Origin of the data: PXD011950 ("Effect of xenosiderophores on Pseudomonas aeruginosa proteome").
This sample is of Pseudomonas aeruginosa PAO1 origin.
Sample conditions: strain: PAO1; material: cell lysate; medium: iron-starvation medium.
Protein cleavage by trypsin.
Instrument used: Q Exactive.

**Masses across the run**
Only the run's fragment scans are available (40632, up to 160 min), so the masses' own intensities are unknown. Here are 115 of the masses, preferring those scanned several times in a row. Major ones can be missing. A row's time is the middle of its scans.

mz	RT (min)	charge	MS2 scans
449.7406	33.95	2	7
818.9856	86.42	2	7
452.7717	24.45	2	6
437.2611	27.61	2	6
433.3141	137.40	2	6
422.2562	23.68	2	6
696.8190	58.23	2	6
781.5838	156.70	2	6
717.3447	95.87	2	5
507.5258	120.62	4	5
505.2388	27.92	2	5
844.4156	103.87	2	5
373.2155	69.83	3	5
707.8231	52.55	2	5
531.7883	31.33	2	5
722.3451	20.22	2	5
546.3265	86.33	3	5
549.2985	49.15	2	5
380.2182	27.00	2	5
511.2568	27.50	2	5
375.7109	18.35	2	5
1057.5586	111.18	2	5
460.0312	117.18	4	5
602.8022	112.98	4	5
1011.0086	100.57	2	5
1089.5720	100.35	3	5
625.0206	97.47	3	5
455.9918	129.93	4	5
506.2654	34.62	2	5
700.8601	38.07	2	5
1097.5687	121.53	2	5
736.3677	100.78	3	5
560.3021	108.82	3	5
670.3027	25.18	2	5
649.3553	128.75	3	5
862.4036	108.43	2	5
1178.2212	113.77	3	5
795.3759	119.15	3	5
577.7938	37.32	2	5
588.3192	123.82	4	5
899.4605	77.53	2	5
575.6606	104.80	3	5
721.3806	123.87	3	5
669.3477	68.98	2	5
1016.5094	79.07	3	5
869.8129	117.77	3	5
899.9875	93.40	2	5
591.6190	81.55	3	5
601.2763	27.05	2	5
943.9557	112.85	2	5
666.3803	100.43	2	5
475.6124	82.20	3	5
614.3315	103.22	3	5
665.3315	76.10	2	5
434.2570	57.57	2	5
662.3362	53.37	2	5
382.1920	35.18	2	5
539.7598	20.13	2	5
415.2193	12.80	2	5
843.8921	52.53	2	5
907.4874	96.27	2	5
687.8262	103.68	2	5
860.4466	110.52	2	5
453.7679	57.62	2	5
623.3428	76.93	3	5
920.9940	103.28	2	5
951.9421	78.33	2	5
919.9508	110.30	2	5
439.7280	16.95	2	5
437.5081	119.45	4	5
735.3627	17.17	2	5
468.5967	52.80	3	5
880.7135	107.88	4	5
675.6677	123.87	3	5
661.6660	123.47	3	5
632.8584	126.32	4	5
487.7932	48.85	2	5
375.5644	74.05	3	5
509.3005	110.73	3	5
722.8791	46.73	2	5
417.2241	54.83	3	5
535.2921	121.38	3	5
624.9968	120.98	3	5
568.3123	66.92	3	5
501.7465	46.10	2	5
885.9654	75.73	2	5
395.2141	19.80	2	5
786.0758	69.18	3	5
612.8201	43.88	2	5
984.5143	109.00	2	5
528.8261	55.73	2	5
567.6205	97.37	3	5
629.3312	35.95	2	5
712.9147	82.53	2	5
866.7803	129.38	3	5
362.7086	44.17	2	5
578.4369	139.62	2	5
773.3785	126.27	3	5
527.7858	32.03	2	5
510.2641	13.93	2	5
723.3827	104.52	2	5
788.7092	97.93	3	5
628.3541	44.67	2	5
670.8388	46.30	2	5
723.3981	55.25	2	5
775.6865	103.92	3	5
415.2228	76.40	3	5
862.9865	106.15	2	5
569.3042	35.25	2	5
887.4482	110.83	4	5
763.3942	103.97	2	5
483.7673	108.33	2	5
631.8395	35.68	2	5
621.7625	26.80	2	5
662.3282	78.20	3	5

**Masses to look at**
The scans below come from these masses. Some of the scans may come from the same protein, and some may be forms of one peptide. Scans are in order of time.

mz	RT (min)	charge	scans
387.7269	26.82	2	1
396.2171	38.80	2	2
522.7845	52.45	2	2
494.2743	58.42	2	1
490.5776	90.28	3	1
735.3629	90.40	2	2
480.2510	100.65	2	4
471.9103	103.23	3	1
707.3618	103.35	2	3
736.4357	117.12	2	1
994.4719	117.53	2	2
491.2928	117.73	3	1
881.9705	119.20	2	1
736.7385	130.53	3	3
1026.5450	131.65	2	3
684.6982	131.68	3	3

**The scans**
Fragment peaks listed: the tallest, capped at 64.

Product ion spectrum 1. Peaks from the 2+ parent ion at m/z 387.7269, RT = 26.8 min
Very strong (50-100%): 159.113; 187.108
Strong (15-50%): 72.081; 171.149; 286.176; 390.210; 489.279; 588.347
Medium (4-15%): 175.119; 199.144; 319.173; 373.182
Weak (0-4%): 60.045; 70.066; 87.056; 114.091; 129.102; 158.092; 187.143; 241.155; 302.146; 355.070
Explained peaks:
175.119,y1
319.173,y3
390.210,y4
489.279,y5
588.347,y6
187.108,b2
286.176,b3
158.092,y1-NH3
302.146,y3-NH3
373.182,y4-NH3
60.045,a1
159.113,a2
171.149,int VV-CO
199.144,int VV
72.081,immonium V
Candidate peptides:
  SVVVAGSR [0.99]
Protein: Pyochelin biosynthetic protein PchG (pchG, Q9HWG5)

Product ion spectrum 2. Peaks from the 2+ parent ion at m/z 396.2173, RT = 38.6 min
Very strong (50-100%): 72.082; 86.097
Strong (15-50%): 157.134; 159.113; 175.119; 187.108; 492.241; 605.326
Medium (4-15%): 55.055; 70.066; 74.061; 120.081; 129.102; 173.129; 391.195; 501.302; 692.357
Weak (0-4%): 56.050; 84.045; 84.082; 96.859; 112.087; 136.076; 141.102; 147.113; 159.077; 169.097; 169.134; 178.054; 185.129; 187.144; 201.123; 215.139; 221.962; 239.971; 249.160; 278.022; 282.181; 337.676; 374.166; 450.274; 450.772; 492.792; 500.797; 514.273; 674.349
Explained peaks:
175.119,y1
391.195,y3
492.241,y4
605.326,y5
692.357,y6
187.108,b2
374.166,y3-NH3
674.349,y6-H2O
337.676,y6-H2O²⁺
169.097,b2-H2O
282.181,b3-H2O
159.113,a2
173.129,int SL-CO
187.144,int LT-CO
201.123,int SL
215.139,int LT
72.082,immonium V
74.061,immonium T
86.097,immonium L/I
112.087,immonium R-NH3
Candidate peptides:
  VSLTTDR [0.99]
Protein: Pyochelin biosynthetic protein PchG (pchG, Q9HWG5)

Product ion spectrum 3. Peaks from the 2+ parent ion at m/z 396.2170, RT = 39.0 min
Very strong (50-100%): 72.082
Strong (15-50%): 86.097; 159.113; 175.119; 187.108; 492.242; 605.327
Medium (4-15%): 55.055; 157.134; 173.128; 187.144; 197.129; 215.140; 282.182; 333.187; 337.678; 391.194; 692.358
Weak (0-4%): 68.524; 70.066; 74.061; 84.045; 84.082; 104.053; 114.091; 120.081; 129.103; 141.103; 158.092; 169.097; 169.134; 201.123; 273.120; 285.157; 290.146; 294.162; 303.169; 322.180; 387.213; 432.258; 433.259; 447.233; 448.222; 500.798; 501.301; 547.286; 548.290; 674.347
Same precursor as scan 2 and at about the same time. The peaks in common include scan 2's b2, y1, y3, y4, y5 and y6.
Explained peaks:
175.119,y1
290.146,y2
391.194,y3
492.242,y4
605.327,y5
303.169,y5²⁺
692.358,y6
187.108,b2
158.092,y1-NH3
273.120,y2-NH3
294.162,y5-H2O²⁺
674.347,y6-H2O
337.678,y6-H2O²⁺
169.097,b2-H2O
282.182,b3-H2O
159.113,a2
387.213,prec-H2O²⁺
173.128,int SL-CO
187.144,int LT-CO
197.129,int LT-H2O
201.123,int SL
215.140,int LT
72.082,immonium V
74.061,immonium T
86.097,immonium L/I
Candidate peptides:
  VSLTTDR [0.99]
Protein: Pyochelin biosynthetic protein PchG (pchG, Q9HWG5)

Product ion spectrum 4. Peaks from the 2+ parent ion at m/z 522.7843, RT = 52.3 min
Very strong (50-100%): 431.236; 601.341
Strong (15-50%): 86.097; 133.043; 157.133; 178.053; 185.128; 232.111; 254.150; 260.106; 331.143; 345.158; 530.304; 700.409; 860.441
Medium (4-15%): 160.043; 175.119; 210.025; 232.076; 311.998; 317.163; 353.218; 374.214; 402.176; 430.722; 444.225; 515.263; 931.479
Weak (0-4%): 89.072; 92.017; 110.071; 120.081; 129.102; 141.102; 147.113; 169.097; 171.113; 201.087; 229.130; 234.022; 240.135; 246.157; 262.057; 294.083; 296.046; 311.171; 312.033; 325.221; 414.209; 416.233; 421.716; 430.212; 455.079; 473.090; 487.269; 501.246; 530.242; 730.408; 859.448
Explained peaks:
175.119,y1
246.157,y2
374.214,y4
431.236,y5
530.304,y6
601.341,y7
700.409,y8
860.441,y9
430.722,y9²⁺
931.479,y10
185.128,b2
345.158,b3
444.225,b4
515.263,b5
229.130,y2-NH3
414.209,y5-NH3
157.133,a2
317.163,a3
416.233,a4
487.269,a5
171.113,int VA
232.076,int AC[Carbamidomethyl]
232.111,int C[Carbamidomethyl]V-CO
260.106,int C[Carbamidomethyl]V
331.143,int AC[Carbamidomethyl]V
430.212,int C[Carbamidomethyl]VAV
86.097,immonium L/I
133.043,immonium C(cam)
Candidate peptides:
  LAC[Carbamidomethyl]VAVGGAAR [0.99]
Protein: Pyochelin biosynthetic protein PchG (pchG, Q9HWG5)

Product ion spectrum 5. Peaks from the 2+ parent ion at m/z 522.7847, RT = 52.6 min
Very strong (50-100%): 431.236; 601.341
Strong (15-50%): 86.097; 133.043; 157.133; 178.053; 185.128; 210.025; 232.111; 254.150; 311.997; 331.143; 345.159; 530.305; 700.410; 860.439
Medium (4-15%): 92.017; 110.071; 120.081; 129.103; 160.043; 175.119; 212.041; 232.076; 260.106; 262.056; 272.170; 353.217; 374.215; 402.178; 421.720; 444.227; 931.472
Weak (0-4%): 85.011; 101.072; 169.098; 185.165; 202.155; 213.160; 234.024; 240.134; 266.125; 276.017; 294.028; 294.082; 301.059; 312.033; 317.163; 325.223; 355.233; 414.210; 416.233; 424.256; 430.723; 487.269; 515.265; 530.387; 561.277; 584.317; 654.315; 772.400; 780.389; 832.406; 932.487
Same precursor as scan 4 and at about the same time. Recurring here: that scan's y4, y5, y6, y7, y8, y9, y9²⁺ and y10.
Explained peaks:
175.119,y1
374.215,y4
431.236,y5
530.305,y6
601.341,y7
700.410,y8
860.439,y9
430.723,y9²⁺
931.472,y10
185.128,b2
345.159,b3
444.227,b4
515.265,b5
414.210,y5-NH3
584.317,y7-NH3
157.133,a2
317.163,a3
416.233,a4
487.269,a5
232.076,int AC[Carbamidomethyl]
232.111,int C[Carbamidomethyl]V-CO
260.106,int C[Carbamidomethyl]V
331.143,int AC[Carbamidomethyl]V
402.178,int AC[Carbamidomethyl]VA
86.097,immonium L/I
133.043,immonium C(cam)
Candidate peptides:
  LAC[Carbamidomethyl]VAVGGAAR [0.99]
Protein: Pyochelin biosynthetic protein PchG (pchG, Q9HWG5)

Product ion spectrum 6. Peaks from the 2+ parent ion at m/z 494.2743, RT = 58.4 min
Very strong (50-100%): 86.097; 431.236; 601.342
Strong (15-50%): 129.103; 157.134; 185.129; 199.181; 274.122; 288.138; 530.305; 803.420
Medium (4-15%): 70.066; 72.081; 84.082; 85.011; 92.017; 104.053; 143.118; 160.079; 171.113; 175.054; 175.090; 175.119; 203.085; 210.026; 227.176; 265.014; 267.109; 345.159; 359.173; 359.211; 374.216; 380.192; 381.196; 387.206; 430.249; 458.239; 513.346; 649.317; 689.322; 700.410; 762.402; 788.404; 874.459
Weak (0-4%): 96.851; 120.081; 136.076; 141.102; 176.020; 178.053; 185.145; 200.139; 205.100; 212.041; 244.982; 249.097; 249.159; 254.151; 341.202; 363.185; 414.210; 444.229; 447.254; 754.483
Compared with scan 4, this peptide measures about 57.02 Da lighter. The peaks in common include that scan's b2, y1, y4, y5, y6, y7 and y8. Shifted by that mass: that scan's b3 to 288.138, b4 to 387.206, b5 to 458.239, y9 to 803.420, y10 to 874.459.
Explained peaks:
175.119,y1
374.216,y4
431.236,y5
530.305,y6
601.342,y7
700.410,y8
803.420,y9
874.459,y10
185.129,b2
288.138,b3
387.206,b4
458.239,b5
414.210,y5-NH3
157.134,a2
359.211,a4
430.249,a5
143.118,int VA-CO
171.113,int VA
175.054,int AC
175.090,int CV-CO
203.085,int CV
274.122,int ACV
345.159,int ACVA
72.081,immonium V
86.097,immonium L/I
Candidate peptides:
  LACVAVGGAAR [0.99]
Protein: Pyochelin biosynthetic protein PchG (pchG, Q9HWG5)

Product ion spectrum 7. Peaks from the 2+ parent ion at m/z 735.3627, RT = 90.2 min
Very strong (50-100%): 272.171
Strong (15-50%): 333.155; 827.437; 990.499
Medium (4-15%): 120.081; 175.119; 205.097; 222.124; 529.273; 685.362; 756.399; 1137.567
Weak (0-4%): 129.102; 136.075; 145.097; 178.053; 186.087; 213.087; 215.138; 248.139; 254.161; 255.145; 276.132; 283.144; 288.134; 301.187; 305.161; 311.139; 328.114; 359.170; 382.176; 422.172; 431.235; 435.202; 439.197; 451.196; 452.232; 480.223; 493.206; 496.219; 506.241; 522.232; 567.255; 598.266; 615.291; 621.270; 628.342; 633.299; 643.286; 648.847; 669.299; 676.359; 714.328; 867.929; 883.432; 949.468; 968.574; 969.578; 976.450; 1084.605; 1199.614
Explained peaks:
175.119,y1
272.171,y2
529.273,y5
628.342,y6
685.362,y7
756.399,y8
827.437,y9
990.499,y10
1137.567,y11
205.097,b2
333.155,b3
480.223,b4
643.286,b5
714.328,b6
254.161,y2-H2O
255.145,y2-NH3
305.161,a3
452.232,a4
615.291,a5
186.087,int GQ
213.087,int DP
248.139,int QF-CO
276.132,int QF
283.144,int FY-CO
311.139,int FY
382.176,int FYA
439.197,int QFY
496.219,int GQFY
120.081,immonium F
136.075,immonium Y
Candidate peptides:
  FGQFYAAGVAADPR [0.99]
Protein: Pyochelin biosynthetic protein PchG (pchG, Q9HWG5)

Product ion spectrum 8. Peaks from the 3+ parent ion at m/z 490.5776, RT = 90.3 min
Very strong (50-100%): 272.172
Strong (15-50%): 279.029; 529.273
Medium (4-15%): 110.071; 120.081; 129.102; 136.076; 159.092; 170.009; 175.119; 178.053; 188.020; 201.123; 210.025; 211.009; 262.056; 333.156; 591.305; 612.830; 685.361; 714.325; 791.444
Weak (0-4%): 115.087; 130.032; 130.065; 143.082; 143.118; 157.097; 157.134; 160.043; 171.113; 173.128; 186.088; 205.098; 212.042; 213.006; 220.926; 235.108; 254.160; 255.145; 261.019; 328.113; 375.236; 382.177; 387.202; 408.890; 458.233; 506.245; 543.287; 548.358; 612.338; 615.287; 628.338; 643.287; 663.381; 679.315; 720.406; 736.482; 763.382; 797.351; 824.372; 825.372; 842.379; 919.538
Same neutral mass as scan 7, in a different charge state and at about the same time. The peaks in common include scan 7's b3, b5, b6, y1, y2, y5, y6 and y7.
Explained peaks:
175.119,y1
272.172,y2
387.202,y3
458.233,y4
529.273,y5
628.338,y6
685.361,y7
205.098,b2
333.156,b3
643.287,b5
714.325,b6
842.379,b8
254.160,y2-H2O
255.145,y2-NH3
824.372,b8-H2O
115.087,int AA-CO
129.102,int GV-CO
143.082,int AA
143.118,int VA-CO
157.097,int GV
171.113,int VA
186.088,int GQ
235.108,int YA
382.177,int FYA
120.081,immonium F
136.076,immonium Y
Candidate peptides:
  FGQFYAAGVAADPR [0.99]
Protein: Pyochelin biosynthetic protein PchG (pchG, Q9HWG5)

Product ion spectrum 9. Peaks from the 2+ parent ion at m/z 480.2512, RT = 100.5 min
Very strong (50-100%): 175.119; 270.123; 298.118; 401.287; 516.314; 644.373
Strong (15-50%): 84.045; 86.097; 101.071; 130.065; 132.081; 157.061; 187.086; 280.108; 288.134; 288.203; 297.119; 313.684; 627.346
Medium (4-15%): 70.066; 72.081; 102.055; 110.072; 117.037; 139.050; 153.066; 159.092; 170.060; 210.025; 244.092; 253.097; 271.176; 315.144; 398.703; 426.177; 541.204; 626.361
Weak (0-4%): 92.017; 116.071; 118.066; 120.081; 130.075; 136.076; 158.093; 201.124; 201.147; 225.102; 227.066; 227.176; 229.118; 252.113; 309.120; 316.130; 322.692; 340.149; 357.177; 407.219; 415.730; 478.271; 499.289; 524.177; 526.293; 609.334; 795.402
Explained peaks:
175.119,y1
288.203,y2
401.287,y3
516.314,y4
644.373,y5
322.692,y5²⁺
415.730,y6²⁺
316.130,b2
158.093,y1-NH3
271.176,y2-NH3
499.289,y4-NH3
626.361,y5-H2O
627.346,y5-NH3
313.684,y5-H2O²⁺
407.219,y6-NH3²⁺
298.118,b2-H2O
426.177,b3-H2O
541.204,b4-H2O
102.055,a1
288.134,a2
201.124,int DL-CO
227.176,int LL
229.118,int DL
244.092,int QD
315.144,int WQ
357.177,int QDL
84.045,immonium E-H2O
86.097,immonium L/I
101.071,immonium Q
159.092,immonium W
Candidate peptides:
  EWQDLLR [0.99]
Protein: Pyochelin biosynthetic protein PchG (pchG, Q9HWG5)

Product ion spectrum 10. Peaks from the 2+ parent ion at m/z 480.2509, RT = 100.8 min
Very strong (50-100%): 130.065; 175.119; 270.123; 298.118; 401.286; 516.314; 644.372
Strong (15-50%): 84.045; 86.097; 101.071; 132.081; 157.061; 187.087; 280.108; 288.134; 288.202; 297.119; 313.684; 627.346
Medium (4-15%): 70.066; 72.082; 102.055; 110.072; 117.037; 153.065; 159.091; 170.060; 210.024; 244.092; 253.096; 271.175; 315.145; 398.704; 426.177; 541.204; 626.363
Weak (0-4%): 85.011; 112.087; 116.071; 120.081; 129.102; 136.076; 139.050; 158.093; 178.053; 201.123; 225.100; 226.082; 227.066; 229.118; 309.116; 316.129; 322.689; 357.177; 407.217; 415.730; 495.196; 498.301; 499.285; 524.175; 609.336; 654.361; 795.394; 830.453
The same precursor as scan 9 and at about the same time. The peaks in common include that scan's b2, y1, y2, y3, y4, y5, y5²⁺ and y6²⁺.
Explained peaks:
175.119,y1
288.202,y2
401.286,y3
516.314,y4
644.372,y5
322.689,y5²⁺
830.453,y6
415.730,y6²⁺
316.129,b2
158.093,y1-NH3
271.175,y2-NH3
498.301,y4-H2O
499.285,y4-NH3
626.363,y5-H2O
627.346,y5-NH3
313.684,y5-H2O²⁺
407.217,y6-NH3²⁺
298.118,b2-H2O
426.177,b3-H2O
541.204,b4-H2O
102.055,a1
288.134,a2
201.123,int DL-CO
229.118,int DL
244.092,int QD
315.145,int WQ
357.177,int QDL
84.045,immonium E-H2O
86.097,immonium L/I
101.071,immonium Q
112.087,immonium R-NH3
159.091,immonium W
Candidate peptides:
  EWQDLLR [0.99]
Protein: Pyochelin biosynthetic protein PchG (pchG, Q9HWG5)

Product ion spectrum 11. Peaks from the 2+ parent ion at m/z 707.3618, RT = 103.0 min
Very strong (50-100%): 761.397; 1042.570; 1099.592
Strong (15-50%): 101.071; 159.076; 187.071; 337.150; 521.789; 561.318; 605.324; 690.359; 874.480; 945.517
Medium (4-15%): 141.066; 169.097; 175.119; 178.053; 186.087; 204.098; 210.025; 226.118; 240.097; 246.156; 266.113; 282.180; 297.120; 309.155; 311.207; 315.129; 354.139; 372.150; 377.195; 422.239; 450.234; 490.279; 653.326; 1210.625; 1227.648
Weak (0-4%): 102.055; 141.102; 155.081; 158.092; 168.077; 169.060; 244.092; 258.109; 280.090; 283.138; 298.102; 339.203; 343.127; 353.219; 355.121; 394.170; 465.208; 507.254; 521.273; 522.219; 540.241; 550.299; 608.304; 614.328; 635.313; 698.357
Explained peaks:
175.119,y1
246.156,y2
377.195,y3
490.279,y4
561.318,y5
690.359,y6
761.397,y7
874.480,y8
945.517,y9
1042.570,y10
521.789,y10²⁺
1099.592,y11
550.299,y11²⁺
1227.648,y12
614.328,y12²⁺
187.071,b2
315.129,b3
372.150,b4
540.241,b6
653.326,b7
158.092,y1-NH3
1210.625,y12-NH3
605.324,y12-H2O²⁺
169.060,b2-H2O
297.120,b3-H2O
298.102,b3-NH3
354.139,b4-H2O
355.121,b4-NH3
635.313,b7-H2O
159.076,a2
698.357,prec-H2O²⁺
141.102,int PA-CO
155.081,int GP
169.097,int PA
186.087,int QG
226.118,int GPA
240.097,int EQ-H2O
258.109,int EQ
282.180,int PAL
283.138,int QGP
339.203,int GPAL
353.219,int PALA
101.071,immonium Q
102.055,immonium E
Candidate peptides:
  GEQGPALAEALMAR [0.99]
Protein: Pyochelin biosynthetic protein PchG (pchG, Q9HWG5)

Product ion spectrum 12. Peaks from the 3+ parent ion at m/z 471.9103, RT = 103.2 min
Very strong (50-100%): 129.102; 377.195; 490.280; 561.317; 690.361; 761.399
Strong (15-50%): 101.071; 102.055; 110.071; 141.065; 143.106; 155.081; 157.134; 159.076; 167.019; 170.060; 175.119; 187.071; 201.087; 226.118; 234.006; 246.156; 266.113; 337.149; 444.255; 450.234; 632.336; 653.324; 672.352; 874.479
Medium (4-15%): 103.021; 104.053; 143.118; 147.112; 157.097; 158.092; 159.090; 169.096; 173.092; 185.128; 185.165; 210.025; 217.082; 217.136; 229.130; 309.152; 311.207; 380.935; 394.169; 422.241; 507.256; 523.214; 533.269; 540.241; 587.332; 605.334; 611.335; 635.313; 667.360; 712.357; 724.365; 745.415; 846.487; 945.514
Same neutral mass as scan 11, in a different charge state and at about the same time. The peaks in common include scan 11's y2, y3, y4, y5, y6, y7, y8 and y9.
Explained peaks:
175.119,y1
246.156,y2
377.195,y3
490.280,y4
561.317,y5
690.361,y6
761.399,y7
874.479,y8
945.514,y9
187.071,b2
540.241,b6
653.324,b7
724.365,b8
158.092,y1-NH3
229.130,y2-NH3
672.352,y6-H2O
523.214,b6-NH3
635.313,b7-H2O
159.076,a2
155.081,int GP
157.134,int AL-CO
169.096,int PA
173.092,int AE-CO
185.128,int AL
201.087,int AE
226.118,int GPA
101.071,immonium Q
102.055,immonium E
104.053,immonium M
Candidate peptides:
  GEQGPALAEALMAR [0.99]
Protein: Pyochelin biosynthetic protein PchG (pchG, Q9HWG5)

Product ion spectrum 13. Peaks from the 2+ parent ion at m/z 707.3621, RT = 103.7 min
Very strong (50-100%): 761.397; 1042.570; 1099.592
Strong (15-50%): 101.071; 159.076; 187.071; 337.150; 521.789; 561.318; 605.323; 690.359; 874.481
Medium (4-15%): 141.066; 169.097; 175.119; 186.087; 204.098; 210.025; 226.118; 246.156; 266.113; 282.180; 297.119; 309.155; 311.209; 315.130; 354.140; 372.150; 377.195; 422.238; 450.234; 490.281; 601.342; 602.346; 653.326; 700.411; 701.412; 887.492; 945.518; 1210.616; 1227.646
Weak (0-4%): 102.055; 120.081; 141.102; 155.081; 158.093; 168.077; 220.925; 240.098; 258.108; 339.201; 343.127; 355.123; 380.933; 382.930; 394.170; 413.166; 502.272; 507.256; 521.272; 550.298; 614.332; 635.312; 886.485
The same neutral mass as scan 12, in a different charge state and at about the same time. Recurring here: that scan's y2, y3, y4, y5, y6, y7, y8 and y9.
Explained peaks:
175.119,y1
246.156,y2
377.195,y3
490.281,y4
561.318,y5
690.359,y6
761.397,y7
874.481,y8
945.518,y9
1042.570,y10
521.789,y10²⁺
1099.592,y11
550.298,y11²⁺
1227.646,y12
614.332,y12²⁺
187.071,b2
315.130,b3
372.150,b4
653.326,b7
158.093,y1-NH3
1210.616,y12-NH3
605.323,y12-H2O²⁺
297.119,b3-H2O
354.140,b4-H2O
355.123,b4-NH3
635.312,b7-H2O
159.076,a2
141.102,int PA-CO
155.081,int GP
169.097,int PA
186.087,int QG
226.118,int GPA
240.098,int EQ-H2O
258.108,int EQ
282.180,int PAL
339.201,int GPAL
101.071,immonium Q
102.055,immonium E
Candidate peptides:
  GEQGPALAEALMAR [0.99]
Protein: Pyochelin biosynthetic protein PchG (pchG, Q9HWG5)

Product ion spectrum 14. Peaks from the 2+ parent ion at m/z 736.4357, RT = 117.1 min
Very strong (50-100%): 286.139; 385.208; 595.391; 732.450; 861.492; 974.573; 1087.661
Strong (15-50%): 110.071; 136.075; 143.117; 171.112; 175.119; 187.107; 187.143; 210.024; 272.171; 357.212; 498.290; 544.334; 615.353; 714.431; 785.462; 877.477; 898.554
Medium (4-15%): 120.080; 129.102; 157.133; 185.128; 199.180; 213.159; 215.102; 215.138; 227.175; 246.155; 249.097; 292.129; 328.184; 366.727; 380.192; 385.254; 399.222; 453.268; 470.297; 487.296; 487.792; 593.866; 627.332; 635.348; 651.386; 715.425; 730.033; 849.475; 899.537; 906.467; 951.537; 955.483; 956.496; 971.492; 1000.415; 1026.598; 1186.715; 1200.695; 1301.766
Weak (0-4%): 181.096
Explained peaks:
175.119,y1
272.171,y2
385.254,y3
595.391,y5
732.450,y6
366.727,y6²⁺
861.492,y7
974.573,y8
487.792,y8²⁺
1087.661,y9
544.334,y9²⁺
593.866,y10²⁺
1301.766,y11
651.386,y11²⁺
171.112,b2
286.139,b3
385.208,b4
498.290,b5
877.477,b8
1200.695,b11
715.425,y6-NH3
143.117,a2
357.212,a4
470.297,a5
849.475,a8
187.107,int DV-CO
199.180,int LI-CO
213.159,int VL
215.102,int DV
227.175,int LI
328.184,int IDV
380.192,int IEH
110.071,immonium H
Candidate peptides:
  GIDVLIEHPLLPR [0.99]
Protein: Pyochelin biosynthetic protein PchG (pchG, Q9HWG5)

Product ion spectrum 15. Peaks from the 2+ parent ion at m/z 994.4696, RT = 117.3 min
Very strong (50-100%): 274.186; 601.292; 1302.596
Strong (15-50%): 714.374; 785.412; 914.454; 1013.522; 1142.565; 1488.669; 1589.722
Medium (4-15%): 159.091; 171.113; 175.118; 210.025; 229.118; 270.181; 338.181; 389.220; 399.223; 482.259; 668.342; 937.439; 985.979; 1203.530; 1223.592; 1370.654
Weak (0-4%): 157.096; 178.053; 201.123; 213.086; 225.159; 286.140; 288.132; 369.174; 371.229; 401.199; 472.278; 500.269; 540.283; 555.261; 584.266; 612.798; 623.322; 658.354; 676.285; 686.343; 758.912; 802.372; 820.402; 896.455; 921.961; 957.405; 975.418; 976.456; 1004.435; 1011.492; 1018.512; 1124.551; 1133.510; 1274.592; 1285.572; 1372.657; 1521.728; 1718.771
Explained peaks:
175.118,y1
274.186,y2
601.292,y5
714.374,y6
785.412,y7
914.454,y8
1013.522,y9
1142.565,y10
1302.596,y11
1488.669,y12
1589.722,y13
1718.771,y14
171.113,b2
270.181,b3
399.223,b4
500.269,b5
686.343,b6
975.418,b8
1203.530,b10
584.266,y5-NH3
1124.551,y10-H2O
1285.572,y11-NH3
482.259,b5-H2O
668.342,b6-H2O
957.405,b8-H2O
371.229,a4
472.278,a5
658.354,a6
157.096,int GV
201.123,int VE-CO
213.086,int PD
229.118,int VE
286.140,int GVE
288.132,int TW
159.091,immonium W
Candidate peptides:
  LGVETWC[Carbamidomethyl]EVEALPDDVR [0.90]
Protein: Pyochelin biosynthetic protein PchG (pchG, Q9HWG5)

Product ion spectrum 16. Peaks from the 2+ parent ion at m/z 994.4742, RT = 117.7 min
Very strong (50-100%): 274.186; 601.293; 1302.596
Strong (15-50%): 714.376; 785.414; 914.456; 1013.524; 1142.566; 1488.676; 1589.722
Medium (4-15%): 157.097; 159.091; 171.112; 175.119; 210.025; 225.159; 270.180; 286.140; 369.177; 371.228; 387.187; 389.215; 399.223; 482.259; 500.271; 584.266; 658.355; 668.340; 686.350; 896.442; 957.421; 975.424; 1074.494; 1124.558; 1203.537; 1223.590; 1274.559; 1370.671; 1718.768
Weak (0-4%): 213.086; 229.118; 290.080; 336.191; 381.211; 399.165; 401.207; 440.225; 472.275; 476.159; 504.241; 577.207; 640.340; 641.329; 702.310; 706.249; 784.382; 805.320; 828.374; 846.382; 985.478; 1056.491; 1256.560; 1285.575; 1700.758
The same precursor as scan 15 and at about the same time. The peaks in common include scan 15's y7, y8, y9, y10, y11, y12, y13 and y14.
Explained peaks:
175.119,y1
274.186,y2
389.215,y3
504.241,y4
601.293,y5
714.376,y6
785.414,y7
914.456,y8
1013.524,y9
1142.566,y10
1302.596,y11
1488.676,y12
1589.722,y13
1718.768,y14
171.112,b2
270.180,b3
399.223,b4
500.271,b5
686.350,b6
846.382,b7
975.424,b8
1074.494,b9
1203.537,b10
1274.559,b11
584.266,y5-NH3
896.442,y8-H2O
1124.558,y10-H2O
1285.575,y11-NH3
1700.758,y14-H2O
381.211,b4-H2O
482.259,b5-H2O
668.340,b6-H2O
828.374,b7-H2O
1256.560,b11-H2O
371.228,a4
472.275,a5
658.355,a6
157.097,int GV
213.086,int PD
229.118,int VE
286.140,int GVE
290.080,int C[Carbamidomethyl]E
387.187,int GVET
476.159,int WC[Carbamidomethyl]E
577.207,int ETWC[Carbamidomethyl]
159.091,immonium W
Candidate peptides:
  LGVETWC[Carbamidomethyl]EVEALPDDVR [0.99]
Protein: Pyochelin biosynthetic protein PchG (pchG, Q9HWG5)

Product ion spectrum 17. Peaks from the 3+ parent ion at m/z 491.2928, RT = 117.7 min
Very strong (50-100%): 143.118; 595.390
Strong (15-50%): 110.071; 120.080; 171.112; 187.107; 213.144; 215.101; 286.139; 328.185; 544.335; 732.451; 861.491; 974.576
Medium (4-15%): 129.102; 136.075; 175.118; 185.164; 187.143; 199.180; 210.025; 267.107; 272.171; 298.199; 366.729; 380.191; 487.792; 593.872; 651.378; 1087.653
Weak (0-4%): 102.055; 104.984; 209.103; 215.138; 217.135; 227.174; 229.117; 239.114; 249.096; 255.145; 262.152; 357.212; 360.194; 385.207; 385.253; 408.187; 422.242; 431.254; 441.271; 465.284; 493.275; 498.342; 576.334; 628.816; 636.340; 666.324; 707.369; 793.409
Same neutral mass as scan 14, at another charge. The peaks in common include that scan's y6²⁺, y7, y8, y8²⁺, y9, y9²⁺, y10²⁺ and y11²⁺.
Explained peaks:
175.118,y1
272.171,y2
385.253,y3
498.342,y4
595.390,y5
298.199,y5²⁺
732.451,y6
366.729,y6²⁺
861.491,y7
431.254,y7²⁺
974.576,y8
487.792,y8²⁺
1087.653,y9
544.335,y9²⁺
593.872,y10²⁺
651.378,y11²⁺
171.112,b2
286.139,b3
385.207,b4
255.145,y2-NH3
422.242,y7-H2O²⁺
143.118,a2
357.212,a4
187.107,int DV-CO
199.180,int LI-CO
215.101,int DV
227.174,int LI
229.117,int ID
239.114,int EH-CO
249.096,int EH-H2O
267.107,int EH
328.185,int IDV
380.191,int IEH
441.271,int IDVL
493.275,int LIEH
102.055,immonium E
110.071,immonium H
Candidate peptides:
  GIDVLIEHPLLPR [0.99]
Protein: Pyochelin biosynthetic protein PchG (pchG, Q9HWG5)

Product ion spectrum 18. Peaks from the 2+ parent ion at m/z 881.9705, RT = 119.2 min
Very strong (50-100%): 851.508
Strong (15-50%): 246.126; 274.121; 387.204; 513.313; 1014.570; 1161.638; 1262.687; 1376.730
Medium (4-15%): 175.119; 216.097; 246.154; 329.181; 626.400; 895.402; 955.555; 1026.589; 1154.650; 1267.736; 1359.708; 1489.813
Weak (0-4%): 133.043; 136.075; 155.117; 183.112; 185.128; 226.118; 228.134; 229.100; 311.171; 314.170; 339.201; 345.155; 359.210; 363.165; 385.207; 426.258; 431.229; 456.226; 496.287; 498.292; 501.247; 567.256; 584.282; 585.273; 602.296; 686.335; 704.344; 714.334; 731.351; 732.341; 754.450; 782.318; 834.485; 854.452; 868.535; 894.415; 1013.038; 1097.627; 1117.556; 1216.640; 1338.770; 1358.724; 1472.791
Explained peaks:
175.119,y1
246.154,y2
513.313,y5
626.400,y6
754.450,y7
851.508,y8
426.258,y8²⁺
1014.570,y9
1161.638,y10
1262.687,y11
1376.730,y12
1489.813,y13
274.121,b2
387.204,b3
501.247,b4
602.296,b5
496.287,y5-NH3
834.485,y8-NH3
1358.724,y12-H2O
1359.708,y12-NH3
1472.791,y13-NH3
584.282,b5-H2O
585.273,b5-NH3
731.351,b6-H2O
732.341,b6-NH3
894.415,b7-H2O
895.402,b7-NH3
133.043,a1
246.126,a2
359.210,a3
216.097,int NT
226.118,int PQ
228.134,int LN
311.171,int LNT-H2O
329.181,int LNT
339.201,int PQL
345.155,int NTF-H2O
363.165,int NTF
136.075,immonium Y
Candidate peptides:
  C[Carbamidomethyl]LLNTFYPQLPAVAR [0.99]
Protein: Pyochelin biosynthetic protein PchG (pchG, Q9HWG5)

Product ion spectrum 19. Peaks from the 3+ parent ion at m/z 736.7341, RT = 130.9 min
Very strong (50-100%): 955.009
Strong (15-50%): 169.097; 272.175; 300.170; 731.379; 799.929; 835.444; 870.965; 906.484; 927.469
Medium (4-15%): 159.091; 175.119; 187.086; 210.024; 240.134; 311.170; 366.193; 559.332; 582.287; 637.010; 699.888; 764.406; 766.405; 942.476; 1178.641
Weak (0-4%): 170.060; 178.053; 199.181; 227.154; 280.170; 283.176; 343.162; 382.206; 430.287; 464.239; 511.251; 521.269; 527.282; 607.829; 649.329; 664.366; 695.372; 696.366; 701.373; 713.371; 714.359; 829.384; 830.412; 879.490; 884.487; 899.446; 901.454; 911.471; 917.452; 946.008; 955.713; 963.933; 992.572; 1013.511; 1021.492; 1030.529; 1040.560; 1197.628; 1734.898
Explained peaks:
175.119,y1
430.287,y3
559.332,y4
280.170,y4²⁺
731.379,y6
366.193,y6²⁺
917.452,y8
1030.529,y9
607.829,y11²⁺
664.366,y12²⁺
699.888,y13²⁺
764.406,y14²⁺
799.929,y15²⁺
835.444,y16²⁺
870.965,y17²⁺
906.484,y18²⁺
955.009,y19²⁺
637.010,y19³⁺
300.170,b2
713.371,y6-H2O
714.359,y6-NH3
829.384,y7-NH3
1013.511,y9-NH3
1197.628,y11-NH3
946.008,y19-H2O²⁺
272.175,a2
169.097,int PA
240.134,int PAA
311.170,int PAAA
343.162,int AAAE
382.206,int PAAAA
511.251,int PAAAAE
159.091,immonium W
Candidate peptides:
  LWPAAAAEALALLADGDEVRR [0.99]
Protein: Pyochelin biosynthetic protein PchG (pchG, Q9HWG5)
Apparently also in the isolation window: LLDEATLADILLPENMIAPR (3+), giving y6 701.373, y8 927.469, b9 942.476, y9 1040.560

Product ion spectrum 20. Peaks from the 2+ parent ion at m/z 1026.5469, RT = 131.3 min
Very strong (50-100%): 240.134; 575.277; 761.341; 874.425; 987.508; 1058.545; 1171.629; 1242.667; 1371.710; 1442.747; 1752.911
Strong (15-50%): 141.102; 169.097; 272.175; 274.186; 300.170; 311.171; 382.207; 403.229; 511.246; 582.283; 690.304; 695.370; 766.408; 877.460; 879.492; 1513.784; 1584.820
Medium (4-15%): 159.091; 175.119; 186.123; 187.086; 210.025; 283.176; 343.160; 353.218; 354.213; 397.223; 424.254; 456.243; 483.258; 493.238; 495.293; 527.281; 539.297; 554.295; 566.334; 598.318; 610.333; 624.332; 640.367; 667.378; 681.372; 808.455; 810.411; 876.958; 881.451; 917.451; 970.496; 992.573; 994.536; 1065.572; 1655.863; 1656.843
Against scan 19, this peptide measures about 156.10 Da lighter. The peaks in common include that scan's b2 and y1. Shifted by that mass: that scan's y3 to 274.186 (y2 here), y4 to 403.229 (y3 here), y6 to 575.277 (y5 here), y8 to 761.341 (y7 here), y9 to 874.425 (y8 here).
Explained peaks:
175.119,y1
274.186,y2
403.229,y3
575.277,y5
690.304,y6
761.341,y7
874.425,y8
987.508,y9
1058.545,y10
1171.629,y11
1242.667,y12
1371.710,y13
1442.747,y14
1513.784,y15
1584.820,y16
1655.863,y17
1752.911,y18
876.958,y18²⁺
300.170,b2
397.223,b3
539.297,b5
610.333,b6
681.372,b7
810.411,b8
881.451,b9
994.536,b10
1065.572,b11
272.175,a2
141.102,int PA-CO
169.097,int PA
240.134,int PAA
311.171,int PAAA
343.160,int AAAE
382.207,int PAAAA
511.246,int PAAAAE
159.091,immonium W
877.460,y18²⁺ iso1
Candidate peptides:
  LWPAAAAEALALLADGDEVR [0.99]
Protein: Pyochelin biosynthetic protein PchG (pchG, Q9HWG5)

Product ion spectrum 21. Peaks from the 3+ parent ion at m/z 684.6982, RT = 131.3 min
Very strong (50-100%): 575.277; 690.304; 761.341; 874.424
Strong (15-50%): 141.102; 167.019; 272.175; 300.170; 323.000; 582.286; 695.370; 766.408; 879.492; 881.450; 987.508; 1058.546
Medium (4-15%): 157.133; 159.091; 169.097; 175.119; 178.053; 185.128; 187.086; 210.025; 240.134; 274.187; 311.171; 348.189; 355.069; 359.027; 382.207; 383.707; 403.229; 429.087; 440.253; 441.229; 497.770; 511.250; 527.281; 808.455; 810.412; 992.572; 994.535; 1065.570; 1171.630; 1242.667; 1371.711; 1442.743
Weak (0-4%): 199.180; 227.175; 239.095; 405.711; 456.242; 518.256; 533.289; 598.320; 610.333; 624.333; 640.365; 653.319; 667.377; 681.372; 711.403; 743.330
The same neutral mass as scan 20, at another charge and at about the same time. Recurring here: scan 20's y7, y8, y9, y10, y11, y12, y13 and y14.
Explained peaks:
175.119,y1
274.187,y2
403.229,y3
518.256,y4
575.277,y5
690.304,y6
761.341,y7
874.424,y8
987.508,y9
1058.546,y10
1171.630,y11
1242.667,y12
1371.711,y13
1442.743,y14
300.170,b2
610.333,b6
681.372,b7
810.412,b8
881.450,b9
994.535,b10
1065.570,b11
743.330,y7-H2O
272.175,a2
141.102,int PA-CO
157.133,int AL-CO
169.097,int PA
185.128,int AL
199.180,int LL-CO
227.175,int LL
240.134,int PAA
311.171,int PAAA
382.207,int PAAAA
511.250,int PAAAAE
159.091,immonium W
Candidate peptides:
  LWPAAAAEALALLADGDEVR [0.99]
Protein: Pyochelin biosynthetic protein PchG (pchG, Q9HWG5)

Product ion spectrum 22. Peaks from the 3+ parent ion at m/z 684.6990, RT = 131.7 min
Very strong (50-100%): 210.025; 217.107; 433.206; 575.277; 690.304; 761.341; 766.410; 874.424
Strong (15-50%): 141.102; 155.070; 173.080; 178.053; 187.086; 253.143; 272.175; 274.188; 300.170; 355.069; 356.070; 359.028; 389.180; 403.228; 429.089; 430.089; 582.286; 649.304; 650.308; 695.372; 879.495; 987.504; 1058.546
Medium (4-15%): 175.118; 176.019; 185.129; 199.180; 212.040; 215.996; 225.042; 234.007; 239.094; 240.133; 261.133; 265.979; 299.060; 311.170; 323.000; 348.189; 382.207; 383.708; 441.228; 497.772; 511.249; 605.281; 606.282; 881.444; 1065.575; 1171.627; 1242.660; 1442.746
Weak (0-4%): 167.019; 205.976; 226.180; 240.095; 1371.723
Same precursor as scan 21 and at about the same time. Shared peaks include that scan's y7, y8, y9, y10, y11, y12, y13 and y14.
Explained peaks:
175.118,y1
274.188,y2
403.228,y3
575.277,y5
690.304,y6
761.341,y7
874.424,y8
987.504,y9
1058.546,y10
1171.627,y11
1242.660,y12
1371.723,y13
1442.746,y14
300.170,b2
881.444,b9
1065.575,b11
272.175,a2
240.133,int PAA
311.170,int PAAA
382.207,int PAAAA
511.249,int PAAAAE
Candidate peptides:
  LWPAAAAEALALLADGDEVR [0.99]
Protein: Pyochelin biosynthetic protein PchG (pchG, Q9HWG5)

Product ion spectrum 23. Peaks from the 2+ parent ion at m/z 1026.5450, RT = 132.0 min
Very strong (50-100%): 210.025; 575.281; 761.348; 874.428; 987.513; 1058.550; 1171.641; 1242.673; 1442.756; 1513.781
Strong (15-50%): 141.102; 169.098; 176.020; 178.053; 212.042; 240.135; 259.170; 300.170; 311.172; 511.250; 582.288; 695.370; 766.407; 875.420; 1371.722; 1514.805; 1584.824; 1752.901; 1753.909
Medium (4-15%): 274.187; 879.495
The same neutral mass as scan 22, at another charge and at about the same time. The peaks in common include scan 22's y7, y8, y9, y10, y11, y12, y13 and y14.
Explained peaks:
274.187,y2
575.281,y5
761.348,y7
874.428,y8
987.513,y9
1058.550,y10
1171.641,y11
1242.673,y12
1371.722,y13
1442.756,y14
1513.781,y15
1584.824,y16
1752.901,y18
300.170,b2
141.102,int PA-CO
169.098,int PA
240.135,int PAA
311.172,int PAAA
511.250,int PAAAAE
1753.909,y18 iso1
Candidate peptides:
  LWPAAAAEALALLADGDEVR [0.99]
Protein: Pyochelin biosynthetic protein PchG (pchG, Q9HWG5)

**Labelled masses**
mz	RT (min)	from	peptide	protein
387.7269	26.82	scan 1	SVVVAGSR	pchG
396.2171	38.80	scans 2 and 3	VSLTTDR	pchG
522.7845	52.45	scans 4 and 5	LAC[Carbamidomethyl]VAVGGAAR	pchG
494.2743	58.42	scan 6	LACVAVGGAAR	pchG
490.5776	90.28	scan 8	FGQFYAAGVAADPR	pchG
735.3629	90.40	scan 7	FGQFYAAGVAADPR	pchG
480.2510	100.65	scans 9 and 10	EWQDLLR	pchG
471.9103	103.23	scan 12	GEQGPALAEALMAR	pchG
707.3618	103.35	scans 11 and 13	GEQGPALAEALMAR	pchG
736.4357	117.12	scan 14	GIDVLIEHPLLPR	pchG
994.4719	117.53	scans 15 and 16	LGVETWC[Carbamidomethyl]EVEALPDDVR	pchG
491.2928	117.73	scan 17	GIDVLIEHPLLPR	pchG
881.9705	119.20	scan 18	C[Carbamidomethyl]LLNTFYPQLPAVAR	pchG
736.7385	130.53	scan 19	LWPAAAAEALALLADGDEVRR	pchG
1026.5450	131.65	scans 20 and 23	LWPAAAAEALALLADGDEVR	pchG
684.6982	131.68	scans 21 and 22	LWPAAAAEALALLADGDEVR	pchG

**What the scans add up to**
- Scans 1, 2, 3, 4, 5, 6, 7, 8, 9, 10, 11, 12, 13, 14, 15, 16, 17, 18, 19, 20, 21, 22 and 23: 11 peptides of Pyochelin biosynthetic protein PchG (pchG, Q9HWG5). These scans cover residues 6-27, 48-109, 118-132, 221-227 and 287-307 of its 349 residues.